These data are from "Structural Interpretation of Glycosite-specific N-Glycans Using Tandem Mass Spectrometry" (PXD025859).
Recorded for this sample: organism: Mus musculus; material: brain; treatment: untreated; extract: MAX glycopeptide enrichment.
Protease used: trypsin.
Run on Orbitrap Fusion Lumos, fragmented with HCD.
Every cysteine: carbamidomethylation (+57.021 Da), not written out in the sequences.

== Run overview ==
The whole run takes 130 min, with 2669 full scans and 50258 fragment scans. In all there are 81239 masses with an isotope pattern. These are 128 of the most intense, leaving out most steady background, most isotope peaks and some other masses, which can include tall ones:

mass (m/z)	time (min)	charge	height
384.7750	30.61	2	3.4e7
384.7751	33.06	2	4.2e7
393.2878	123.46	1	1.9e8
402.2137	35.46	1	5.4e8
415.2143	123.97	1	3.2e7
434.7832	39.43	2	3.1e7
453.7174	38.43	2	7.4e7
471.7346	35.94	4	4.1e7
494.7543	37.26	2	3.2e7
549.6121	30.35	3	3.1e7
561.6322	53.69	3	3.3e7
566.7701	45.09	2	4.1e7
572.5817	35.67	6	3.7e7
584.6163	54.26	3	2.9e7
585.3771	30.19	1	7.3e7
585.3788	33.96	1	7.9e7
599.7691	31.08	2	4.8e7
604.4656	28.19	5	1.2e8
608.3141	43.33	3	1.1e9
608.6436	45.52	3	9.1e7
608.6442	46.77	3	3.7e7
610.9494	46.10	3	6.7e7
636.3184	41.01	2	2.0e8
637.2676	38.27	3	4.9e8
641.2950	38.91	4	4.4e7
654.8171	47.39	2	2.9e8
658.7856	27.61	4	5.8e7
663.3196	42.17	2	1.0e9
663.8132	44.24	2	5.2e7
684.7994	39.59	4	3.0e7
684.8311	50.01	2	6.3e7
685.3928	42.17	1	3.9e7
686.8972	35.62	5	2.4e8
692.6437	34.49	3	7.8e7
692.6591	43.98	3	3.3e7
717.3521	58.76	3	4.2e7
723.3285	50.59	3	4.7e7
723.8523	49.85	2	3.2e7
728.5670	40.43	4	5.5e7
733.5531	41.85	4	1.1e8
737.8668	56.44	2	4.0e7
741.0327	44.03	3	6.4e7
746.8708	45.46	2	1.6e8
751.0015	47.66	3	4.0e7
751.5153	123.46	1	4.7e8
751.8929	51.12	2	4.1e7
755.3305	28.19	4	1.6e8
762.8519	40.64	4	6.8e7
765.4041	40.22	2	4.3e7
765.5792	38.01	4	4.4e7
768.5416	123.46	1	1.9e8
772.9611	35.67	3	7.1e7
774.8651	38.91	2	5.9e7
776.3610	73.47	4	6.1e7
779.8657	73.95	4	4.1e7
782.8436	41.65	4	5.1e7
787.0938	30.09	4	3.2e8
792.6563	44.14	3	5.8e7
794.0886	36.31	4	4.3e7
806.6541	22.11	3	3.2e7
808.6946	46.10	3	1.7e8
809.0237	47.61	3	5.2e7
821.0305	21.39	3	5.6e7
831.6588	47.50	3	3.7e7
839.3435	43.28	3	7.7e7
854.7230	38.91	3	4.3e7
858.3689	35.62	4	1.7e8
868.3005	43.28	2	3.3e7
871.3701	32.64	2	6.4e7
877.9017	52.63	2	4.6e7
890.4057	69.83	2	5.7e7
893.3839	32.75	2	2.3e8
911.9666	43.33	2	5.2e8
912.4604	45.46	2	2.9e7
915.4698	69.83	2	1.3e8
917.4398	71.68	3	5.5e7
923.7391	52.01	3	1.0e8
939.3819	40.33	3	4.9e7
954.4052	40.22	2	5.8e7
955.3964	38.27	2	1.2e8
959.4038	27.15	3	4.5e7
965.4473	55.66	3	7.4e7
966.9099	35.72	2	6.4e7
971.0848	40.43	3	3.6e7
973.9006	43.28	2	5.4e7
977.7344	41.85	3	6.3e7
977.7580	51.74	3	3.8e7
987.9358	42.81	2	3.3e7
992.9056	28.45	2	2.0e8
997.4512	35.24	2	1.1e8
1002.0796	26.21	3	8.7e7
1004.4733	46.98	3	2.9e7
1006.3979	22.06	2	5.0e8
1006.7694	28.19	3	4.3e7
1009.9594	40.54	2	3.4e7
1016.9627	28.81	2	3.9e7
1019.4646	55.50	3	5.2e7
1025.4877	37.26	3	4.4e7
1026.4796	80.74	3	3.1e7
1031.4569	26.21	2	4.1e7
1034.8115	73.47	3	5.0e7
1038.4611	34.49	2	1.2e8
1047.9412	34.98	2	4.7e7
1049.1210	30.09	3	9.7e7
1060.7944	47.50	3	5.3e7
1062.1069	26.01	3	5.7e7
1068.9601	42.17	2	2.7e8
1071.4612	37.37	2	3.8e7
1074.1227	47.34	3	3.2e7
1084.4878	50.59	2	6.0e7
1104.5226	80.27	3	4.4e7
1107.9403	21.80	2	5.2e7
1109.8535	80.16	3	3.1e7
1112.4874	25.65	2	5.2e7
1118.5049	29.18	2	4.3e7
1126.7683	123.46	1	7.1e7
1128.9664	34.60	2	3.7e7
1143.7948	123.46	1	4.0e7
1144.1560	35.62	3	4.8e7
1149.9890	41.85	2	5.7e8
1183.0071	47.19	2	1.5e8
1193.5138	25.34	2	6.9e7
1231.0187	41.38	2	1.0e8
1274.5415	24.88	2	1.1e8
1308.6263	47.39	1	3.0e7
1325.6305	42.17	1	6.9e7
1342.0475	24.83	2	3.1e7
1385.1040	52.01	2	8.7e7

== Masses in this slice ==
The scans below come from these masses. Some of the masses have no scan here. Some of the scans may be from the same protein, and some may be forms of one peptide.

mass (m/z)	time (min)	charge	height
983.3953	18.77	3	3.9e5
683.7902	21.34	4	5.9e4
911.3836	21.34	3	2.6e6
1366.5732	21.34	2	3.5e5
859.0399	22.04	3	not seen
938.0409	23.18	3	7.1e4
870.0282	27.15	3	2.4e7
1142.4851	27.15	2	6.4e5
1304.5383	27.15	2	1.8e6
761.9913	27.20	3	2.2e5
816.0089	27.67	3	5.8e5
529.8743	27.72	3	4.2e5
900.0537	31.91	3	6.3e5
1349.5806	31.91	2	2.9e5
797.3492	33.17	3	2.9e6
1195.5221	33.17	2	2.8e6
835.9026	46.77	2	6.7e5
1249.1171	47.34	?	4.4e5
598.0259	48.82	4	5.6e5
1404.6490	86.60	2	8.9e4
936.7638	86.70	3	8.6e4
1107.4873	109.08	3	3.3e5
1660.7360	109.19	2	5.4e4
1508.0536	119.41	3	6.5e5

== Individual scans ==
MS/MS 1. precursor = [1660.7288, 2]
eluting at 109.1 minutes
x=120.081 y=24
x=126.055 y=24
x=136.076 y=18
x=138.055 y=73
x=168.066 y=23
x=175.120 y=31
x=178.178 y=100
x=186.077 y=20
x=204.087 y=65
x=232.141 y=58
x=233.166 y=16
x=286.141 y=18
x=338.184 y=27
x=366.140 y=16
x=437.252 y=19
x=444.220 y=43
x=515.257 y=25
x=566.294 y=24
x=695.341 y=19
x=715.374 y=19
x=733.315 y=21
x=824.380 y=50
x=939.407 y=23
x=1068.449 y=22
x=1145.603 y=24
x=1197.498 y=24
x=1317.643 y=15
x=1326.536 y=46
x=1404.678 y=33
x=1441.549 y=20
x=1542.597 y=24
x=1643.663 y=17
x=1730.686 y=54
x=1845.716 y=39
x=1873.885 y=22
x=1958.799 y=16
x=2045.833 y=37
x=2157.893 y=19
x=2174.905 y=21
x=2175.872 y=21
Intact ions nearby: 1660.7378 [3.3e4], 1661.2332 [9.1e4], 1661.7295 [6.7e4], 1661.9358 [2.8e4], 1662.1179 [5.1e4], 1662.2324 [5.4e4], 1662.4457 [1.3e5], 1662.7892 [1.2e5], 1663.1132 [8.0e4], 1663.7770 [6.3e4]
Rank 1: GLLGDATEEFIESLDSTTDEEEDEEEVYR 0.99
From: E3 ubiquitin-protein ligase UBR4 (Ubr4, A2AN08)
Peak assignments:
x=120.081 y=24 <imm F>
x=126.055 y=24 <?>
x=136.076 y=18 <imm Y>
x=138.055 y=73 <?>
x=168.066 y=23 <?>
x=175.120 y=31 <y1>
x=178.178 y=100 <?>
x=186.077 y=20 <?>
x=204.087 y=65 <?>
x=232.141 y=58 <?>
x=233.166 y=16 <?>
x=286.141 y=18 <internal LGD>
x=338.184 y=27 <y2>
x=366.140 y=16 <?>
x=437.252 y=19 <y3>
x=444.220 y=43 <?>
x=515.257 y=25 <?>
x=566.294 y=24 <y4>
x=695.341 y=19 <y5>
x=715.374 y=19 <?>
x=733.315 y=21 <?>
x=824.380 y=50 <y6>
x=939.407 y=23 <y7>
x=1068.449 y=22 <y8>
x=1145.603 y=24 <?>
x=1197.498 y=24 <y9>
x=1317.643 y=15 <?>
x=1326.536 y=46 <y10>
x=1404.678 y=33 <?>
x=1441.549 y=20 <y11>
x=1542.597 y=24 <y12>
x=1643.663 y=17 <y13>
x=1730.686 y=54 <y14>
x=1845.716 y=39 <y15>
x=1873.885 y=22 <?>
x=1958.799 y=16 <y16>
x=2045.833 y=37 <y17>
x=2157.893 y=19 <?>
x=2174.905 y=21 <?>
x=2175.872 y=21 <?>

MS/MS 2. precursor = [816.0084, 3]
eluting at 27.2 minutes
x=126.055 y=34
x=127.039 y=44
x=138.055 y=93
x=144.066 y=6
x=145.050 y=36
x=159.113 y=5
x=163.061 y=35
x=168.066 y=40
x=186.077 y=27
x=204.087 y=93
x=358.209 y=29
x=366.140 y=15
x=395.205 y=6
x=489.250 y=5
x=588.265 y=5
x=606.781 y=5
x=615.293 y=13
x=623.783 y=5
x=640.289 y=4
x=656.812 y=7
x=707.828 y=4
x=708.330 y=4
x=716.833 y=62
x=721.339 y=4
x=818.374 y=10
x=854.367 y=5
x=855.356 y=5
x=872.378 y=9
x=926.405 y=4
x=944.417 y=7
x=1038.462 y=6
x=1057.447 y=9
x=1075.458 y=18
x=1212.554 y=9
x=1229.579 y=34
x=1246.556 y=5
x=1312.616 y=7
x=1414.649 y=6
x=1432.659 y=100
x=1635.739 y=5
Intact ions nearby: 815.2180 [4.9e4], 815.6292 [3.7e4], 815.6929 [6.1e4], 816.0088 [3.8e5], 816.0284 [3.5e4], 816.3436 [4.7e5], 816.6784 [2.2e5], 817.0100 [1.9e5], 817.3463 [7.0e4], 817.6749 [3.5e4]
Rank 1: SVAHN[+1216.4229]MTMPNK 0.90
From: Gamma-aminobutyric acid receptor subunit alpha-1 (Gabra1, P62812) (or a close relative)
Peak assignments:
x=126.055 y=34 <?>
x=127.039 y=44 <?>
x=138.055 y=93 <ox HexNAc fragment>
x=144.066 y=6 <ox HexNAc fragment>
x=145.050 y=36 <?>
x=159.113 y=5 <a2>
x=163.061 y=35 <?>
x=168.066 y=40 <ox HexNAc-2H2O>
x=186.077 y=27 <ox HexNAc-H2O>
x=204.087 y=93 <ox HexNAc>
x=358.209 y=29 <y3>
x=366.140 y=15 <ox HexHexNAc>
x=395.205 y=6 <b4>
x=489.250 y=5 <y4>
x=588.265 y=5 <?>
x=606.781 y=5 <?>
x=615.293 y=13 <Y0 2+>
x=623.783 y=5 <?>
x=640.289 y=4 <b6>
x=656.812 y=7 <?>
x=707.828 y=4 <?>
x=708.330 y=4 <?>
x=716.833 y=62 <Y1 2+>
x=721.339 y=4 <y6>
x=818.374 y=10 <Y2 2+>
x=854.367 y=5 <b8-H2O>
x=855.356 y=5 <b8-NH3>
x=872.378 y=9 <b8>
x=926.405 y=4 <?>
x=944.417 y=7 <?>
x=1038.462 y=6 <?>
x=1057.447 y=9 <?>
x=1075.458 y=18 <?>
x=1212.554 y=9 <?>
x=1229.579 y=34 <Y0>
x=1246.556 y=5 <?>
x=1312.616 y=7 <?>
x=1414.649 y=6 <?>
x=1432.659 y=100 <Y1>
x=1635.739 y=5 <Y2>

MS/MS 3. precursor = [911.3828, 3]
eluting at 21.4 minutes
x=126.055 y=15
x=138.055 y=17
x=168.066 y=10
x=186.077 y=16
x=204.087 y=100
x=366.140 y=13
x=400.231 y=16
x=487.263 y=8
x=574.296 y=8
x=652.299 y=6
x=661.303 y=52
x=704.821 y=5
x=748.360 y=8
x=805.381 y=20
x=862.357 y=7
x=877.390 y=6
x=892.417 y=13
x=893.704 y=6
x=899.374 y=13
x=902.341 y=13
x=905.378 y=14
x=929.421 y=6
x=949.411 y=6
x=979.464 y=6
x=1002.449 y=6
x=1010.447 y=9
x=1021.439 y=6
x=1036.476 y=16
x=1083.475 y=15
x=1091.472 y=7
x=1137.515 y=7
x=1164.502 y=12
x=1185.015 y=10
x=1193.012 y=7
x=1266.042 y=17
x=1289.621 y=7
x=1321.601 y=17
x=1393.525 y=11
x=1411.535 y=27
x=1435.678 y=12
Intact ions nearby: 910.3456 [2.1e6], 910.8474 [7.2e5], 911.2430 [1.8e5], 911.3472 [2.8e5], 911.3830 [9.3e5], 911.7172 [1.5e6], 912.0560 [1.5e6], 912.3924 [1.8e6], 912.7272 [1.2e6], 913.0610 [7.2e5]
Rank 1: GGGGNSSSSGSGSGSGSGSPSTGSSGSSSSPGAR 0.90
From: Aspartyl/asparaginyl beta-hydroxylase (Asph, Q8BSY0)
Peak assignments:
x=126.055 y=15 <?>
x=138.055 y=17 <?>
x=168.066 y=10 <?>
x=186.077 y=16 <?>
x=204.087 y=100 <?>
x=366.140 y=13 <?>
x=400.231 y=16 <y4>
x=487.263 y=8 <y5>
x=574.296 y=8 <y6>
x=652.299 y=6 <y15-H2O 2+>
x=661.303 y=52 <y15 2+>
x=704.821 y=5 <y16 2+>
x=748.360 y=8 <y8>
x=805.381 y=20 <y9>
x=862.357 y=7 <?>
x=877.390 y=6 <y21 2+>
x=892.417 y=13 <y10>
x=893.704 y=6 <?>
x=899.374 y=13 <?>
x=902.341 y=13 <?>
x=905.378 y=14 <parent-H2O 3+>
x=929.421 y=6 <?>
x=949.411 y=6 <y23 2+>
x=979.464 y=6 <?>
x=1002.449 y=6 <?>
x=1010.447 y=9 <?>
x=1021.439 y=6 <y25 2+>
x=1036.476 y=16 <y12>
x=1083.475 y=15 <?>
x=1091.472 y=7 <?>
x=1137.515 y=7 <y13>
x=1164.502 y=12 <?>
x=1185.015 y=10 <?>
x=1193.012 y=7 <?>
x=1266.042 y=17 <?>
x=1289.621 y=7 <?>
x=1321.601 y=17 <y15>
x=1393.525 y=11 <b19-H2O>
x=1411.535 y=27 <b19>
x=1435.678 y=12 <?>

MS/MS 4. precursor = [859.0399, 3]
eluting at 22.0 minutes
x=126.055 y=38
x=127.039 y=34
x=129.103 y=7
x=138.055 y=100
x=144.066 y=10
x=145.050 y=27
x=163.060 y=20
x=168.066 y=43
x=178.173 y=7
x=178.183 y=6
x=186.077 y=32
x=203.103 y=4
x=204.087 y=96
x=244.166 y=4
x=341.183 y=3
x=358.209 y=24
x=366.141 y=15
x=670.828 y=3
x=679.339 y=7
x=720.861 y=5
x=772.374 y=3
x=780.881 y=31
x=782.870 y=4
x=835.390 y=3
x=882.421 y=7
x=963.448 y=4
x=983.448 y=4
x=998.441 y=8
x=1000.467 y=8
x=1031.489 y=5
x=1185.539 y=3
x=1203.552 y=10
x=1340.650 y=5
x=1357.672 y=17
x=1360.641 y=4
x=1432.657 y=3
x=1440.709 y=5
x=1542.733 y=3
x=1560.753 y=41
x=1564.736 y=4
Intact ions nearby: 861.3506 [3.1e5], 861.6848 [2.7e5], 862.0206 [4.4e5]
Rank 1: not identified

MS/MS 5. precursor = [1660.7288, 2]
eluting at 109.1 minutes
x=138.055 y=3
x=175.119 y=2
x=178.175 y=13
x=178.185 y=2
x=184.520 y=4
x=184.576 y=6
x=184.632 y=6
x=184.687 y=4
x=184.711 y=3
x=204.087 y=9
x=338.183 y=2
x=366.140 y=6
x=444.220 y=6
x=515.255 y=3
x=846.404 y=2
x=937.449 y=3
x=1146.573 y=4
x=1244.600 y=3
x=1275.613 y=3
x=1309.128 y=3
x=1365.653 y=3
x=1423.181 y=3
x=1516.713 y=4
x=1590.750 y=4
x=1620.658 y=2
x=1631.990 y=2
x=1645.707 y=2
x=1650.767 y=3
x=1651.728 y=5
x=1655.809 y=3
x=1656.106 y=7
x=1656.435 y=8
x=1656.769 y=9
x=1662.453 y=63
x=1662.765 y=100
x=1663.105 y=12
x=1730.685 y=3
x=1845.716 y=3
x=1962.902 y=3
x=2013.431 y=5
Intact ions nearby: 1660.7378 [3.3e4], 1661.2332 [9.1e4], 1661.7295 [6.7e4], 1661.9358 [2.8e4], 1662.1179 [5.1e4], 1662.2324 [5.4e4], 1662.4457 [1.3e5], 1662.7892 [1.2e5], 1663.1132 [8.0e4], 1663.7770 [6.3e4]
The same precursor as scan 1 and at about the same time. Recurring here: that scan's y1, y2, y14 and y15.
Rank 1: GLLGDATEEFIESLDSTTDEEEDEEEVYR 0.60
From: E3 ubiquitin-protein ligase UBR4 (Ubr4, A2AN08), if the peptide is right
Peak assignments:
x=138.055 y=3 <?>
x=175.119 y=2 <y1>
x=178.175 y=13 <?>
x=178.185 y=2 <?>
x=184.520 y=4 <?>
x=184.576 y=6 <?>
x=184.632 y=6 <?>
x=184.687 y=4 <?>
x=184.711 y=3 <?>
x=204.087 y=9 <?>
x=338.183 y=2 <y2>
x=366.140 y=6 <?>
x=444.220 y=6 <?>
x=515.255 y=3 <?>
x=846.404 y=2 <?>
x=937.449 y=3 <?>
x=1146.573 y=4 <b11>
x=1244.600 y=3 <?>
x=1275.613 y=3 <b12>
x=1309.128 y=3 <?>
x=1365.653 y=3 <?>
x=1423.181 y=3 <?>
x=1516.713 y=4 <?>
x=1590.750 y=4 <b15>
x=1620.658 y=2 <?>
x=1631.990 y=2 <?>
x=1645.707 y=2 <?>
x=1650.767 y=3 <?>
x=1651.728 y=5 <parent-H2O 2+>
x=1655.809 y=3 <?>
x=1656.106 y=7 <?>
x=1656.435 y=8 <?>
x=1656.769 y=9 <?>
x=1662.453 y=63 <?>
x=1662.765 y=100 <?>
x=1663.105 y=12 <?>
x=1730.685 y=3 <y14>
x=1845.716 y=3 <y15>
x=1962.902 y=3 <?>
x=2013.431 y=5 <?>

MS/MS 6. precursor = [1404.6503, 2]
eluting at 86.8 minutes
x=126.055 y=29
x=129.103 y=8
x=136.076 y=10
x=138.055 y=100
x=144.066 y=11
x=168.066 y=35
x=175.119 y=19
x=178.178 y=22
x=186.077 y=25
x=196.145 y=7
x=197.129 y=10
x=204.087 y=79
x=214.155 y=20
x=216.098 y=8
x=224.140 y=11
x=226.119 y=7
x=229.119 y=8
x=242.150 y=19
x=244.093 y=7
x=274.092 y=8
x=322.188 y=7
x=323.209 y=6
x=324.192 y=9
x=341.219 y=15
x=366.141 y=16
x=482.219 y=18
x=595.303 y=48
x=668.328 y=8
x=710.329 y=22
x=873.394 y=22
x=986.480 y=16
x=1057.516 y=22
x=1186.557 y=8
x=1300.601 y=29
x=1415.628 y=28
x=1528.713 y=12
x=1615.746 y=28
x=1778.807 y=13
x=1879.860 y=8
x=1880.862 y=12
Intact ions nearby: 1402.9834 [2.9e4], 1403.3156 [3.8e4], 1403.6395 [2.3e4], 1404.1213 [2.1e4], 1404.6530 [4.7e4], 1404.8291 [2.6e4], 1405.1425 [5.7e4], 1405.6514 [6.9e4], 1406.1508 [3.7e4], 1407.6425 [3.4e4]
Rank 1: QLVENTDETYSIDNEALYDICFR 0.99
From: Tubulin beta-2A chain (Tubb2a, Q7TMM9)
Peak assignments:
x=126.055 y=29 <?>
x=129.103 y=8 <?>
x=136.076 y=10 <imm Y>
x=138.055 y=100 <?>
x=144.066 y=11 <?>
x=168.066 y=35 <?>
x=175.119 y=19 <y1>
x=178.178 y=22 <?>
x=186.077 y=25 <?>
x=196.145 y=7 <?>
x=197.129 y=10 <?>
x=204.087 y=79 <?>
x=214.155 y=20 <a2>
x=216.098 y=8 <internal NT>
x=224.140 y=11 <b2-H2O>
x=226.119 y=7 <?>
x=229.119 y=8 <internal VE>
x=242.150 y=19 <b2>
x=244.093 y=7 <internal EN>
x=274.092 y=8 <?>
x=322.188 y=7 <y2>
x=323.209 y=6 <b3-H2O>
x=324.192 y=9 <b3-NH3>
x=341.219 y=15 <b3>
x=366.141 y=16 <?>
x=482.219 y=18 <y3>
x=595.303 y=48 <y4>
x=668.328 y=8 <b6-NH3>
x=710.329 y=22 <y5>
x=873.394 y=22 <y6>
x=986.480 y=16 <y7>
x=1057.516 y=22 <y8>
x=1186.557 y=8 <y9>
x=1300.601 y=29 <y10>
x=1415.628 y=28 <y11>
x=1528.713 y=12 <y12>
x=1615.746 y=28 <y13>
x=1778.807 y=13 <y14>
x=1879.860 y=8 <y15>
x=1880.862 y=12 <y15 isotope>

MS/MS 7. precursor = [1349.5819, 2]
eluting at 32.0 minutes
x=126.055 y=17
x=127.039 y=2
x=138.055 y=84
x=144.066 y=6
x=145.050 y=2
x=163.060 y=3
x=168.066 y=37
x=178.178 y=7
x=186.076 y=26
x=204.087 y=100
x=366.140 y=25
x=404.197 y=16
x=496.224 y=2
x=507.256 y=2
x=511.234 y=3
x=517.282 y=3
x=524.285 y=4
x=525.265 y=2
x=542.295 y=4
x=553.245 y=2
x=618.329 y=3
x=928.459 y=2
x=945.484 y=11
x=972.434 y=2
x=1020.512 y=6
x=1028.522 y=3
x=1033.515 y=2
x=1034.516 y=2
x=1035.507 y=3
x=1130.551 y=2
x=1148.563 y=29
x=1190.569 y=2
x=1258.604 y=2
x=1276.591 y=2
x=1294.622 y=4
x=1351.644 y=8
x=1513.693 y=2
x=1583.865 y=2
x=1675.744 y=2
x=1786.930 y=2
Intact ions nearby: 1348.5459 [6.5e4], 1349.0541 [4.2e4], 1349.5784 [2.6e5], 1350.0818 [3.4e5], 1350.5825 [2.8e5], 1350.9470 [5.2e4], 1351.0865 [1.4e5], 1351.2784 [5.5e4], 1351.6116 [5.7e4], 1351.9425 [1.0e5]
Rank 1: GGNVTLPCK with an N-glycan of about 1753 Da, composition not settled 0.90
From: Hyaluronan and proteoglycan link protein 1 (Hapln1, Q9QUP5)
Peak assignments:
x=126.055 y=17 <?>
x=127.039 y=2 <?>
x=138.055 y=84 <ox HexNAc fragment>
x=144.066 y=6 <ox HexNAc fragment>
x=145.050 y=2 <?>
x=163.060 y=3 <?>
x=168.066 y=37 <ox HexNAc-2H2O>
x=178.178 y=7 <?>
x=186.076 y=26 <ox HexNAc-H2O>
x=204.087 y=100 <ox HexNAc>
x=366.140 y=25 <ox HexHexNAc>
x=404.197 y=16 <y3>
x=496.224 y=2 <?>
x=507.256 y=2 <?>
x=511.234 y=3 <?>
x=517.282 y=3 <y4>
x=524.285 y=4 <b6-H2O>
x=525.265 y=2 <b6-NH3>
x=542.295 y=4 <b6>
x=553.245 y=2 <?>
x=618.329 y=3 <y5>
x=928.459 y=2 <?>
x=945.484 y=11 <Y0>
x=972.434 y=2 <?>
x=1020.512 y=6 <?>
x=1028.522 y=3 <?>
x=1033.515 y=2 <?>
x=1034.516 y=2 <?>
x=1035.507 y=3 <?>
x=1130.551 y=2 <?>
x=1148.563 y=29 <Y1>
x=1190.569 y=2 <?>
x=1258.604 y=2 <?>
x=1276.591 y=2 <?>
x=1294.622 y=4 <Y1+Fuc>
x=1351.644 y=8 <Y2>
x=1513.693 y=2 <Y3>
x=1583.865 y=2 <?>
x=1675.744 y=2 <Y4>
x=1786.930 y=2 <?>

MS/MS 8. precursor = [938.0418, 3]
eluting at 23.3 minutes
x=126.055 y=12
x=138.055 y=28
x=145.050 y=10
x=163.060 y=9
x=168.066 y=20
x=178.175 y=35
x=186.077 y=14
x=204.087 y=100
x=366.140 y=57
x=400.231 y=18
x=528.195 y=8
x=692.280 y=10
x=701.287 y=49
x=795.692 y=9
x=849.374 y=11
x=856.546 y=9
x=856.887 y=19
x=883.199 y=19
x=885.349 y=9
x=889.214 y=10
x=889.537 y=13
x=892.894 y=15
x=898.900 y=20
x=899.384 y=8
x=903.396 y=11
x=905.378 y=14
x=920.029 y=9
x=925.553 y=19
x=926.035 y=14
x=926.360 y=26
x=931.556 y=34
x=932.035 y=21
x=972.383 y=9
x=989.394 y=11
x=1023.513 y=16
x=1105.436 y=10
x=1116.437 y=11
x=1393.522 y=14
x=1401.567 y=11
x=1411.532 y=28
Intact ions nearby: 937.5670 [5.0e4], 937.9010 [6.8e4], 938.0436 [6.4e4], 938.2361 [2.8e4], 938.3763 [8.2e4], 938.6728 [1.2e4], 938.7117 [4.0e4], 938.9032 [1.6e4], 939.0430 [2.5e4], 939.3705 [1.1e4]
Rank 1: GGGGNSSSSGSGSGSGSGSPSTGSSGSSSS[+79.9663]PGAR 0.40; alternatively GGGGNSSSSGSGSGSGSGSPSTGSSGSSS[+79.9663]SPGAR 0.10; alternatively GGGGNSSSSGSGSGSGSGSPSTGSSGSS[+79.9663]SSPGAR 0.05
The peaks do not settle the modification site.
From: Aspartyl/asparaginyl beta-hydroxylase (Asph, Q8BSY0), if the peptide is right
Peak assignments for the leading candidate:
x=126.055 y=12 <?>
x=138.055 y=28 <?>
x=145.050 y=10 <?>
x=163.060 y=9 <?>
x=168.066 y=20 <?>
x=178.175 y=35 <?>
x=186.077 y=14 <?>
x=204.087 y=100 <?>
x=366.140 y=57 <?>
x=400.231 y=18 <y4>
x=528.195 y=8 <?>
x=692.280 y=10 <y15-H2O 2+>
x=701.287 y=49 <y15 2+>
x=795.692 y=9 <?>
x=849.374 y=11 <?>
x=856.546 y=9 <?>
x=856.887 y=19 <?>
x=883.199 y=19 <?>
x=885.349 y=9 <y9>
x=889.214 y=10 <?>
x=889.537 y=13 <?>
x=892.894 y=15 <?>
x=898.900 y=20 <?>
x=899.384 y=8 <?>
x=903.396 y=11 <?>
x=905.378 y=14 <parent-H3PO4 3+>
x=920.029 y=9 <?>
x=925.553 y=19 <?>
x=926.035 y=14 <?>
x=926.360 y=26 <?>
x=931.556 y=34 <?>
x=932.035 y=21 <parent-H2O 3+>
x=972.383 y=9 <y10>
x=989.394 y=11 <y23 2+>
x=1023.513 y=16 <?>
x=1105.436 y=10 <?>
x=1116.437 y=11 <y12>
x=1393.522 y=14 <b19-H2O>
x=1401.567 y=11 <y15>
x=1411.532 y=28 <b19>

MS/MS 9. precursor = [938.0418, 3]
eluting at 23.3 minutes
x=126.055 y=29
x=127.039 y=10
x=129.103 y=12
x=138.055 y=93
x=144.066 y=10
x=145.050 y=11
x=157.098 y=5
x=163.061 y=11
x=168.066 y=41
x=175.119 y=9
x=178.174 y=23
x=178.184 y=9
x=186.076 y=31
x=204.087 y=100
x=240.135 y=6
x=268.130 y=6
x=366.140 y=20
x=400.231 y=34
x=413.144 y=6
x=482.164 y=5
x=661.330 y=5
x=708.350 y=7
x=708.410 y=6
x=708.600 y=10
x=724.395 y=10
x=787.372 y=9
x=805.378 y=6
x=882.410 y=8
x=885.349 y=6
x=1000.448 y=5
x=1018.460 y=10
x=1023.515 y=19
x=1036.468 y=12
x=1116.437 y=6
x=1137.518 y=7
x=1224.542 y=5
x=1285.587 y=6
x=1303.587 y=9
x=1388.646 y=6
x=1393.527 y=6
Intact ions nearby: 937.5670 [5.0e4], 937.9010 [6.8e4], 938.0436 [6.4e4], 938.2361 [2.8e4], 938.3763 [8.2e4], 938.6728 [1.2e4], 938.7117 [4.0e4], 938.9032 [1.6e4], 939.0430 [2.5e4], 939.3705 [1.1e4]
Rank 1: GGGGNSSSSGSGSGSGSGS[+79.9663]PSTGSSGSSSSPGAR 0.15; alternatively GGGGNSSSS[+79.9663]GSGSGSGSGSPSTGSSGSSSSPGAR 0.05; alternatively GGGGNSSS[+79.9663]SGSGSGSGSGSPSTGSSGSSSSPGAR 0.05; alternatively GGGGNSS[+79.9663]SSGSGSGSGSGSPSTGSSGSSSSPGAR 0.05
The peaks do not settle the modification site.
From: Aspartyl/asparaginyl beta-hydroxylase (Asph, Q8BSY0), if the peptide is right
Peak assignments for the leading candidate:
x=126.055 y=29 <?>
x=127.039 y=10 <?>
x=129.103 y=12 <?>
x=138.055 y=93 <?>
x=144.066 y=10 <?>
x=145.050 y=11 <?>
x=157.098 y=5 <?>
x=163.061 y=11 <?>
x=168.066 y=41 <?>
x=175.119 y=9 <y1>
x=178.174 y=23 <?>
x=178.184 y=9 <?>
x=186.076 y=31 <?>
x=204.087 y=100 <?>
x=240.135 y=6 <?>
x=268.130 y=6 <?>
x=366.140 y=20 <?>
x=400.231 y=34 <y4>
x=413.144 y=6 <b6-NH3>
x=482.164 y=5 <?>
x=661.330 y=5 <y7>
x=708.350 y=7 <?>
x=708.410 y=6 <?>
x=708.600 y=10 <?>
x=724.395 y=10 <?>
x=787.372 y=9 <y9-H2O>
x=805.378 y=6 <y9>
x=882.410 y=8 <?>
x=885.349 y=6 <?>
x=1000.448 y=5 <?>
x=1018.460 y=10 <y12-H2O>
x=1023.515 y=19 <?>
x=1036.468 y=12 <y12>
x=1116.437 y=6 <?>
x=1137.518 y=7 <y13>
x=1224.542 y=5 <y14>
x=1285.587 y=6 <?>
x=1303.587 y=9 <y15-H2O>
x=1388.646 y=6 <?>
x=1393.527 y=6 <b19-H3PO4>

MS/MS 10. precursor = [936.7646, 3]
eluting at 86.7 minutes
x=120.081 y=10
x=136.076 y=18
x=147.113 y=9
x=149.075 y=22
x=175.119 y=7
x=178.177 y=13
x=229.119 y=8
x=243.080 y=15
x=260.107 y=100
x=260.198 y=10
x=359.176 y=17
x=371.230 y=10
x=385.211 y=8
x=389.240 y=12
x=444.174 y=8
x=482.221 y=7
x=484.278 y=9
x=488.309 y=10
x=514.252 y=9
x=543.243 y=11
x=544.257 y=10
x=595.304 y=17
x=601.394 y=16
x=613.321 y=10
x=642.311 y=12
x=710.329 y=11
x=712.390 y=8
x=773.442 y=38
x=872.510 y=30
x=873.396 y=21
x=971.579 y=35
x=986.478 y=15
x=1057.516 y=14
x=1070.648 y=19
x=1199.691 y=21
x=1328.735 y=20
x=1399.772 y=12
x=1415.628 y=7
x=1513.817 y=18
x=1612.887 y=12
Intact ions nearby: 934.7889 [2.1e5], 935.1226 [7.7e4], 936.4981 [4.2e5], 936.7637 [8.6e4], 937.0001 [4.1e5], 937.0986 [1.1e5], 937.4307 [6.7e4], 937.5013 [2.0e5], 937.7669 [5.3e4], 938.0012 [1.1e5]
The same neutral mass as scan 6, in a different charge state and at about the same time. Shared peaks include scan 6's y1, y3, y4, y5, y6, y7, y8 and y11.
Rank 1: QLVENTDETYSIDNEALYDICFR 0.90
From: Tubulin beta-2A chain (Tubb2a, Q7TMM9)
Peak assignments:
x=120.081 y=10 <imm F>
x=136.076 y=18 <imm Y>
x=147.113 y=9 <?>
x=149.075 y=22 <?>
x=175.119 y=7 <y1>
x=178.177 y=13 <?>
x=229.119 y=8 <?>
x=243.080 y=15 <?>
x=260.107 y=100 <?>
x=260.198 y=10 <?>
x=359.176 y=17 <?>
x=371.230 y=10 <?>
x=385.211 y=8 <?>
x=389.240 y=12 <?>
x=444.174 y=8 <?>
x=482.221 y=7 <y3>
x=484.278 y=9 <?>
x=488.309 y=10 <?>
x=514.252 y=9 <?>
x=543.243 y=11 <?>
x=544.257 y=10 <?>
x=595.304 y=17 <y4>
x=601.394 y=16 <?>
x=613.321 y=10 <?>
x=642.311 y=12 <?>
x=710.329 y=11 <y5>
x=712.390 y=8 <?>
x=773.442 y=38 <?>
x=872.510 y=30 <?>
x=873.396 y=21 <y6>
x=971.579 y=35 <?>
x=986.478 y=15 <y7>
x=1057.516 y=14 <y8>
x=1070.648 y=19 <?>
x=1199.691 y=21 <?>
x=1328.735 y=20 <?>
x=1399.772 y=12 <?>
x=1415.628 y=7 <y11>
x=1513.817 y=18 <?>
x=1612.887 y=12 <?>

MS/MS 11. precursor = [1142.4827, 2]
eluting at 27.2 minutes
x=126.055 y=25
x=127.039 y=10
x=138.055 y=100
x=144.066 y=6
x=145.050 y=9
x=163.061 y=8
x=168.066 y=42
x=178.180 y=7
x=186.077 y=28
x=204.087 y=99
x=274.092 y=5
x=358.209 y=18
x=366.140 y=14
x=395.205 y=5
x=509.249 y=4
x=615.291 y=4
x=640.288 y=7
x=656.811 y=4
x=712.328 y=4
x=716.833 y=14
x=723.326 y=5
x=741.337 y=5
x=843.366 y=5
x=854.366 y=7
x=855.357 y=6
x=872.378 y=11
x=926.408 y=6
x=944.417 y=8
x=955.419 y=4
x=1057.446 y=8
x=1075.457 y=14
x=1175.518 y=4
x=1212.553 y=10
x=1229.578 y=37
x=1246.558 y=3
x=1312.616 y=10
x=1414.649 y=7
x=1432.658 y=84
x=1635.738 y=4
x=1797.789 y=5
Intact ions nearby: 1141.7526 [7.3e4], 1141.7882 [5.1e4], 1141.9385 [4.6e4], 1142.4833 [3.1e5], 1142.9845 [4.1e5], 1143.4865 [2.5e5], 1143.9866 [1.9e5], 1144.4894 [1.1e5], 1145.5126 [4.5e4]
Rank 1: SVAHNMTMPNK with an N-glycan of about 1054 Da, composition not settled 0.90
From: Gamma-aminobutyric acid receptor subunit alpha-1 (Gabra1, P62812) (or a close relative)
Peak assignments:
x=126.055 y=25 <?>
x=127.039 y=10 <?>
x=138.055 y=100 <ox HexNAc fragment>
x=144.066 y=6 <ox HexNAc fragment>
x=145.050 y=9 <?>
x=163.061 y=8 <?>
x=168.066 y=42 <ox HexNAc-2H2O>
x=178.180 y=7 <?>
x=186.077 y=28 <ox HexNAc-H2O>
x=204.087 y=99 <ox HexNAc>
x=274.092 y=5 <?>
x=358.209 y=18 <y3>
x=366.140 y=14 <ox HexHexNAc>
x=395.205 y=5 <b4>
x=509.249 y=4 <b5>
x=615.291 y=4 <Y0 2+>
x=640.288 y=7 <b6>
x=656.811 y=4 <?>
x=712.328 y=4 <?>
x=716.833 y=14 <Y1 2+>
x=723.326 y=5 <b7-H2O>
x=741.337 y=5 <b7>
x=843.366 y=5 <?>
x=854.366 y=7 <b8-H2O>
x=855.357 y=6 <b8-NH3>
x=872.378 y=11 <b8>
x=926.408 y=6 <?>
x=944.417 y=8 <?>
x=955.419 y=4 <y8-NH3>
x=1057.446 y=8 <?>
x=1075.457 y=14 <?>
x=1175.518 y=4 <?>
x=1212.553 y=10 <?>
x=1229.578 y=37 <Y0>
x=1246.558 y=3 <?>
x=1312.616 y=10 <?>
x=1414.649 y=7 <?>
x=1432.658 y=84 <Y1>
x=1635.738 y=4 <Y2>
x=1797.789 y=5 <Y3>

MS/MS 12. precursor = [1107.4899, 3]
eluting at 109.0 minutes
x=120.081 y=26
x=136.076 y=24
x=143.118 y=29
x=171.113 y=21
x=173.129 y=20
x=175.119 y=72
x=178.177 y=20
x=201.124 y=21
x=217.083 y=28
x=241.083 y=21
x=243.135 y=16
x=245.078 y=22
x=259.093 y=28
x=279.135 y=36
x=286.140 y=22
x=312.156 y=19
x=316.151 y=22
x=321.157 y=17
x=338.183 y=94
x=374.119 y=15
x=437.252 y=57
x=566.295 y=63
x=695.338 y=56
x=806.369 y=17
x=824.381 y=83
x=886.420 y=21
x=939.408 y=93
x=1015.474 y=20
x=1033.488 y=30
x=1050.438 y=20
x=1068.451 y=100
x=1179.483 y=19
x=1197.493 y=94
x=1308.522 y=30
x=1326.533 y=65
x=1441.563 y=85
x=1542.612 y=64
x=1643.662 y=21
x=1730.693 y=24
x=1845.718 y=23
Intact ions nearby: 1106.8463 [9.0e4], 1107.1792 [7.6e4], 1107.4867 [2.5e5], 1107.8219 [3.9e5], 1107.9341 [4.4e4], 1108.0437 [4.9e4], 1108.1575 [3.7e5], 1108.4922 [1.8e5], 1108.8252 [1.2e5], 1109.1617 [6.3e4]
The same neutral mass as scan 1, in a different charge state and at about the same time. Recurring here: that scan's y8, y9, y10, y11, y12, y13, y14 and y15.
Rank 1: GLLGDATEEFIESLDSTTDEEEDEEEVYR 0.99
From: E3 ubiquitin-protein ligase UBR4 (Ubr4, A2AN08)
Peak assignments:
x=120.081 y=26 <imm F>
x=136.076 y=24 <imm Y>
x=143.118 y=29 <a2>
x=171.113 y=21 <b2>
x=173.129 y=20 <internal SL-CO>
x=175.119 y=72 <y1>
x=178.177 y=20 <?>
x=201.124 y=21 <internal SL>
x=217.083 y=28 <internal ES>
x=241.083 y=21 <internal EE-H2O>
x=243.135 y=16 <internal IE>
x=245.078 y=22 <internal DE>
x=259.093 y=28 <internal EE>
x=279.135 y=36 <?>
x=286.140 y=22 <internal LGD>
x=312.156 y=19 <?>
x=316.151 y=22 <internal SLD>
x=321.157 y=17 <y2-NH3>
x=338.183 y=94 <y2>
x=374.119 y=15 <internal DEE>
x=437.252 y=57 <y3>
x=566.295 y=63 <y4>
x=695.338 y=56 <y5>
x=806.369 y=17 <y6-H2O>
x=824.381 y=83 <y6>
x=886.420 y=21 <b9>
x=939.408 y=93 <y7>
x=1015.474 y=20 <b10-H2O>
x=1033.488 y=30 <b10>
x=1050.438 y=20 <y8-H2O>
x=1068.451 y=100 <y8>
x=1179.483 y=19 <y9-H2O>
x=1197.493 y=94 <y9>
x=1308.522 y=30 <y10-H2O>
x=1326.533 y=65 <y10>
x=1441.563 y=85 <y11>
x=1542.612 y=64 <y12>
x=1643.662 y=21 <y13>
x=1730.693 y=24 <y14>
x=1845.718 y=23 <y15>

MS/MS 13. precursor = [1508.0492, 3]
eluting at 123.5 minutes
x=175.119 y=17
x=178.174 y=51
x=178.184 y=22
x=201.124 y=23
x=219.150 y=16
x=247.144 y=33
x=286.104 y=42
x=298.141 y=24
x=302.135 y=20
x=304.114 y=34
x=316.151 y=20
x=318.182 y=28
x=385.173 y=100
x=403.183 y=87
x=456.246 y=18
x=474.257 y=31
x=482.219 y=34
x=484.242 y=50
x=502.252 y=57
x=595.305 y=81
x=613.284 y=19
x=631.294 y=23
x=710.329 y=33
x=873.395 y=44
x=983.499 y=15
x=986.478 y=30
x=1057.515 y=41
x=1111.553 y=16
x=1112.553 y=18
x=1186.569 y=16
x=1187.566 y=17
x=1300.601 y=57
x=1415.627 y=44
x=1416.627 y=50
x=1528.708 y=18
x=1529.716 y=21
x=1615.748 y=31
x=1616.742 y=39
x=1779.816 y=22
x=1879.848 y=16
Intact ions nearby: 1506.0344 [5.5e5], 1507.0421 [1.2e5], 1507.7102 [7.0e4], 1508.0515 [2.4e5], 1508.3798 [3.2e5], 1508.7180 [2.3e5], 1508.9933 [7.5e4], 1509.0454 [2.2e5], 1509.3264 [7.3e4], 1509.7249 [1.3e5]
Rank 1: VSDTVVEPYNATLSVHQLVEN[+0.9840]TDETYSIDNEALYDICFR as its M+1 isotope 0.40; alternatively VSDTVVEPYN[+0.9840]ATLSVHQLVENTDETYSIDNEALYDICFR as its M+1 isotope 0.40
From: Tubulin beta-2A chain (Tubb2a, Q7TMM9)
Peak assignments for the leading candidate:
x=175.119 y=17 <y1>
x=178.174 y=51 <?>
x=178.184 y=22 <?>
x=201.124 y=23 <internal TV>
x=219.150 y=16 <?>
x=247.144 y=33 <?>
x=286.104 y=42 <internal SDT-H2O>
x=298.141 y=24 <internal DTV-H2O>
x=302.135 y=20 <b3>
x=304.114 y=34 <internal SDT>
x=316.151 y=20 <internal DTV>
x=318.182 y=28 <?>
x=385.173 y=100 <b4-H2O>
x=403.183 y=87 <b4>
x=456.246 y=18 <?>
x=474.257 y=31 <a5>
x=482.219 y=34 <y3>
x=484.242 y=50 <b5-H2O>
x=502.252 y=57 <b5>
x=595.305 y=81 <y4>
x=613.284 y=19 <?>
x=631.294 y=23 <?>
x=710.329 y=33 <y5>
x=873.395 y=44 <y6>
x=983.499 y=15 <?>
x=986.478 y=30 <y7>
x=1057.515 y=41 <y8>
x=1111.553 y=16 <?>
x=1112.553 y=18 <?>
x=1186.569 y=16 <?>
x=1187.566 y=17 <?>
x=1300.601 y=57 <y10>
x=1415.627 y=44 <y11>
x=1416.627 y=50 <y11 isotope>
x=1528.708 y=18 <y12>
x=1529.716 y=21 <y12 isotope>
x=1615.748 y=31 <y13>
x=1616.742 y=39 <y13 isotope>
x=1779.816 y=22 <?>
x=1879.848 y=16 <y15>

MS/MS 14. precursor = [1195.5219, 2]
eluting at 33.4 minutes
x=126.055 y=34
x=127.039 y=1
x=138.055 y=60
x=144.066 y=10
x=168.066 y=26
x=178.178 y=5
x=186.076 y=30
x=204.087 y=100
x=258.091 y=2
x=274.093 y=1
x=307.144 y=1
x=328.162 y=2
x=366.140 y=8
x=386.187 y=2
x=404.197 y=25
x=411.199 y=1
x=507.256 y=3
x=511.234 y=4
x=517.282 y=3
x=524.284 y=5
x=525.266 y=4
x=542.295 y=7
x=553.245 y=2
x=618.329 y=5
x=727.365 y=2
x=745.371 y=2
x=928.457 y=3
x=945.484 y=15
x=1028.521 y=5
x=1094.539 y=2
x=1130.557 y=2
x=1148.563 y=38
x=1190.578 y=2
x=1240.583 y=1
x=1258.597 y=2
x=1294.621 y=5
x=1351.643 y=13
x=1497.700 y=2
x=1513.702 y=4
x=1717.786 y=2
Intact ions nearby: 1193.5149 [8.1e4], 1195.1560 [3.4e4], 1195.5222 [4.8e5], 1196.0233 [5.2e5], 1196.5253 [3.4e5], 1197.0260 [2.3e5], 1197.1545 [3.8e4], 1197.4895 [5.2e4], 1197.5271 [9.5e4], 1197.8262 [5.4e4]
Rank 1: GGNVTLPCK with an N-glycan of about 1445 Da, composition not settled 0.90
From: Hyaluronan and proteoglycan link protein 1 (Hapln1, Q9QUP5)
Peak assignments:
x=126.055 y=34 <?>
x=127.039 y=1 <?>
x=138.055 y=60 <ox HexNAc fragment>
x=144.066 y=10 <ox HexNAc fragment>
x=168.066 y=26 <ox HexNAc-2H2O>
x=178.178 y=5 <?>
x=186.076 y=30 <ox HexNAc-H2O>
x=204.087 y=100 <ox HexNAc>
x=258.091 y=2 <internal PC>
x=274.093 y=1 <?>
x=307.144 y=1 <y2>
x=328.162 y=2 <b4>
x=366.140 y=8 <ox HexHexNAc>
x=386.187 y=2 <y3-H2O>
x=404.197 y=25 <y3>
x=411.199 y=1 <b5-H2O>
x=507.256 y=3 <?>
x=511.234 y=4 <?>
x=517.282 y=3 <y4>
x=524.284 y=5 <b6-H2O>
x=525.266 y=4 <b6-NH3>
x=542.295 y=7 <b6>
x=553.245 y=2 <?>
x=618.329 y=5 <y5>
x=727.365 y=2 <?>
x=745.371 y=2 <?>
x=928.457 y=3 <?>
x=945.484 y=15 <Y0>
x=1028.521 y=5 <?>
x=1094.539 y=2 <?>
x=1130.557 y=2 <?>
x=1148.563 y=38 <Y1>
x=1190.578 y=2 <?>
x=1240.583 y=1 <?>
x=1258.597 y=2 <?>
x=1294.621 y=5 <Y1+Fuc>
x=1351.643 y=13 <Y2>
x=1497.700 y=2 <Y2+Fuc>
x=1513.702 y=4 <Y3>
x=1717.786 y=2 <?>

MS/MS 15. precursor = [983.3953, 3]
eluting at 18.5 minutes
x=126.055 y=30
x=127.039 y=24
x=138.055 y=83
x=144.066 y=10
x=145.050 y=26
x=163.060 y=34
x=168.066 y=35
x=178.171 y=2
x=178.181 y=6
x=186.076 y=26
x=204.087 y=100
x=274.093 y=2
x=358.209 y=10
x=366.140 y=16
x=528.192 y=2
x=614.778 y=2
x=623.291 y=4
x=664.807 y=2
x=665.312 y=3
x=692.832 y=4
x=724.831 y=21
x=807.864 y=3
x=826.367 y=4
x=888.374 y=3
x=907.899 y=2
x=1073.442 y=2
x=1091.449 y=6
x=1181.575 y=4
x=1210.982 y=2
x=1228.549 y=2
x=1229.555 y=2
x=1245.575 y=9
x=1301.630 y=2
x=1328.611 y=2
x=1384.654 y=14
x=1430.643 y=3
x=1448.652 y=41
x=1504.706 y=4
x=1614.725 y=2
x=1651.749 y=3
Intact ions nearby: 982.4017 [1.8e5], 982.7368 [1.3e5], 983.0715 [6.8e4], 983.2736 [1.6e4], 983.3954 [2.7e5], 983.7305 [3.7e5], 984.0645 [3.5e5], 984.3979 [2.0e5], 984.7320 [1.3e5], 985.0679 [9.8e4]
Rank 1: unassigned

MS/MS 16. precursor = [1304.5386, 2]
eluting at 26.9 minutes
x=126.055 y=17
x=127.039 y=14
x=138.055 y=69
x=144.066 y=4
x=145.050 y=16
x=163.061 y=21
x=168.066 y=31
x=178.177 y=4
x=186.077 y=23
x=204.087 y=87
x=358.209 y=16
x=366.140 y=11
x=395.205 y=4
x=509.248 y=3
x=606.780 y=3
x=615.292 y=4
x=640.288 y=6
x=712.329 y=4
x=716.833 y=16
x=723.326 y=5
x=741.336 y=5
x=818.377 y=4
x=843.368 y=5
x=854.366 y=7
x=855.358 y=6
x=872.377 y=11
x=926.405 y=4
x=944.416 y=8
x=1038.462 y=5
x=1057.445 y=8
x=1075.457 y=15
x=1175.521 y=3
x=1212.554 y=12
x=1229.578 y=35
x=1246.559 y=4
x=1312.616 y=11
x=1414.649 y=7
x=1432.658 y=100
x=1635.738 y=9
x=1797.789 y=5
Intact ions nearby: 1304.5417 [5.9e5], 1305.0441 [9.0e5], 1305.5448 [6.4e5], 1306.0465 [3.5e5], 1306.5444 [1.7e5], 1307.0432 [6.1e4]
Rank 1: SVAHN[+1378.4757]MTMPNK 0.90
From: Gamma-aminobutyric acid receptor subunit alpha-1 (Gabra1, P62812) (or a close relative)
Peak assignments:
x=126.055 y=17 <?>
x=127.039 y=14 <?>
x=138.055 y=69 <ox HexNAc fragment>
x=144.066 y=4 <ox HexNAc fragment>
x=145.050 y=16 <?>
x=163.061 y=21 <?>
x=168.066 y=31 <ox HexNAc-2H2O>
x=178.177 y=4 <?>
x=186.077 y=23 <ox HexNAc-H2O>
x=204.087 y=87 <ox HexNAc>
x=358.209 y=16 <y3>
x=366.140 y=11 <ox HexHexNAc>
x=395.205 y=4 <b4>
x=509.248 y=3 <b5>
x=606.780 y=3 <?>
x=615.292 y=4 <Y0 2+>
x=640.288 y=6 <b6>
x=712.329 y=4 <?>
x=716.833 y=16 <Y1 2+>
x=723.326 y=5 <b7-H2O>
x=741.336 y=5 <b7>
x=818.377 y=4 <Y2 2+>
x=843.368 y=5 <?>
x=854.366 y=7 <b8-H2O>
x=855.358 y=6 <b8-NH3>
x=872.377 y=11 <b8>
x=926.405 y=4 <?>
x=944.416 y=8 <?>
x=1038.462 y=5 <?>
x=1057.445 y=8 <?>
x=1075.457 y=15 <?>
x=1175.521 y=3 <?>
x=1212.554 y=12 <?>
x=1229.578 y=35 <Y0>
x=1246.559 y=4 <?>
x=1312.616 y=11 <?>
x=1414.649 y=7 <?>
x=1432.658 y=100 <Y1>
x=1635.738 y=9 <Y2>
x=1797.789 y=5 <Y3>

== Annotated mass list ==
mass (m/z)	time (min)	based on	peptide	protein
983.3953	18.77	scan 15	unlabelled	-
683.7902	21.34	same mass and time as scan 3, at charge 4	GGGGNSSSSGSGSGSGSGSPSTGSSGSSSSPGAR	Asph
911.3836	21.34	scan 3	GGGGNSSSSGSGSGSGSGSPSTGSSGSSSSPGAR	Asph
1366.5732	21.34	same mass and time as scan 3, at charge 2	GGGGNSSSSGSGSGSGSGSPSTGSSGSSSSPGAR	Asph
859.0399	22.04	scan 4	unlabelled	-
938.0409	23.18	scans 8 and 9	GGGGNSSSSGSGSGSGSGSPSTGSSGSSSS[+79.9663]PGAR (only a guess)	Asph, if the peptide is right
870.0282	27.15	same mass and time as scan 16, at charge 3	SVAHN[+1378.4757]MTMPNK	Gabra1 (or a close relative)
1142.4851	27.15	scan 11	SVAHNMTMPNK plus an N-glycan near 1054 Da; its composition is open	Gabra1 (or a close relative)
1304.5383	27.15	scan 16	SVAHN[+1378.4757]MTMPNK	Gabra1 (or a close relative)
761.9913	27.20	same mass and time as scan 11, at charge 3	SVAHNMTMPNK plus an N-glycan near 1054 Da; its composition is open	Gabra1 (or a close relative)
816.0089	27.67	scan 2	SVAHN[+1216.4229]MTMPNK	Gabra1 (or a close relative)
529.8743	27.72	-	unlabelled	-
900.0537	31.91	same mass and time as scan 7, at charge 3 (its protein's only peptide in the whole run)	GGNVTLPCK carrying about 1753 Da of N-glycan of unsettled composition	Hapln1 (rests on one peptide)
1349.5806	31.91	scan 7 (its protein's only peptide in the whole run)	GGNVTLPCK with an N-glycan of about 1753 Da, composition not settled	Hapln1 (rests on one peptide)
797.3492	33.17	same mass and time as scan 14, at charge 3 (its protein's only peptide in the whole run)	GGNVTLPCK, glycosylated (about 1445 Da of glycan, composition uncertain)	Hapln1 (rests on one peptide)
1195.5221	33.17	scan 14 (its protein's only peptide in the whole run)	GGNVTLPCK, glycosylated (about 1445 Da of glycan, composition uncertain)	Hapln1 (rests on one peptide)
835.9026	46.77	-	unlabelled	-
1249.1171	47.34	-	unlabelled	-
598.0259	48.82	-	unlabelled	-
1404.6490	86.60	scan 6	QLVENTDETYSIDNEALYDICFR	Tubb2a
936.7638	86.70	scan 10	QLVENTDETYSIDNEALYDICFR	Tubb2a
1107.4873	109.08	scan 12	GLLGDATEEFIESLDSTTDEEEDEEEVYR	Ubr4
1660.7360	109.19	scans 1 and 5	GLLGDATEEFIESLDSTTDEEEDEEEVYR	Ubr4
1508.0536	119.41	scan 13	VSDTVVEPYNATLSVHQLVEN[+0.9840]TDETYSIDNEALYDICFR as its M+1 isotope (uncertain)	Tubb2a

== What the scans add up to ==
- Scans 6, 10 and 13: 2 peptides of Tubulin beta-2A chain (Tubb2a, Q7TMM9). These scans cover residues 175-213 of its 445 residues.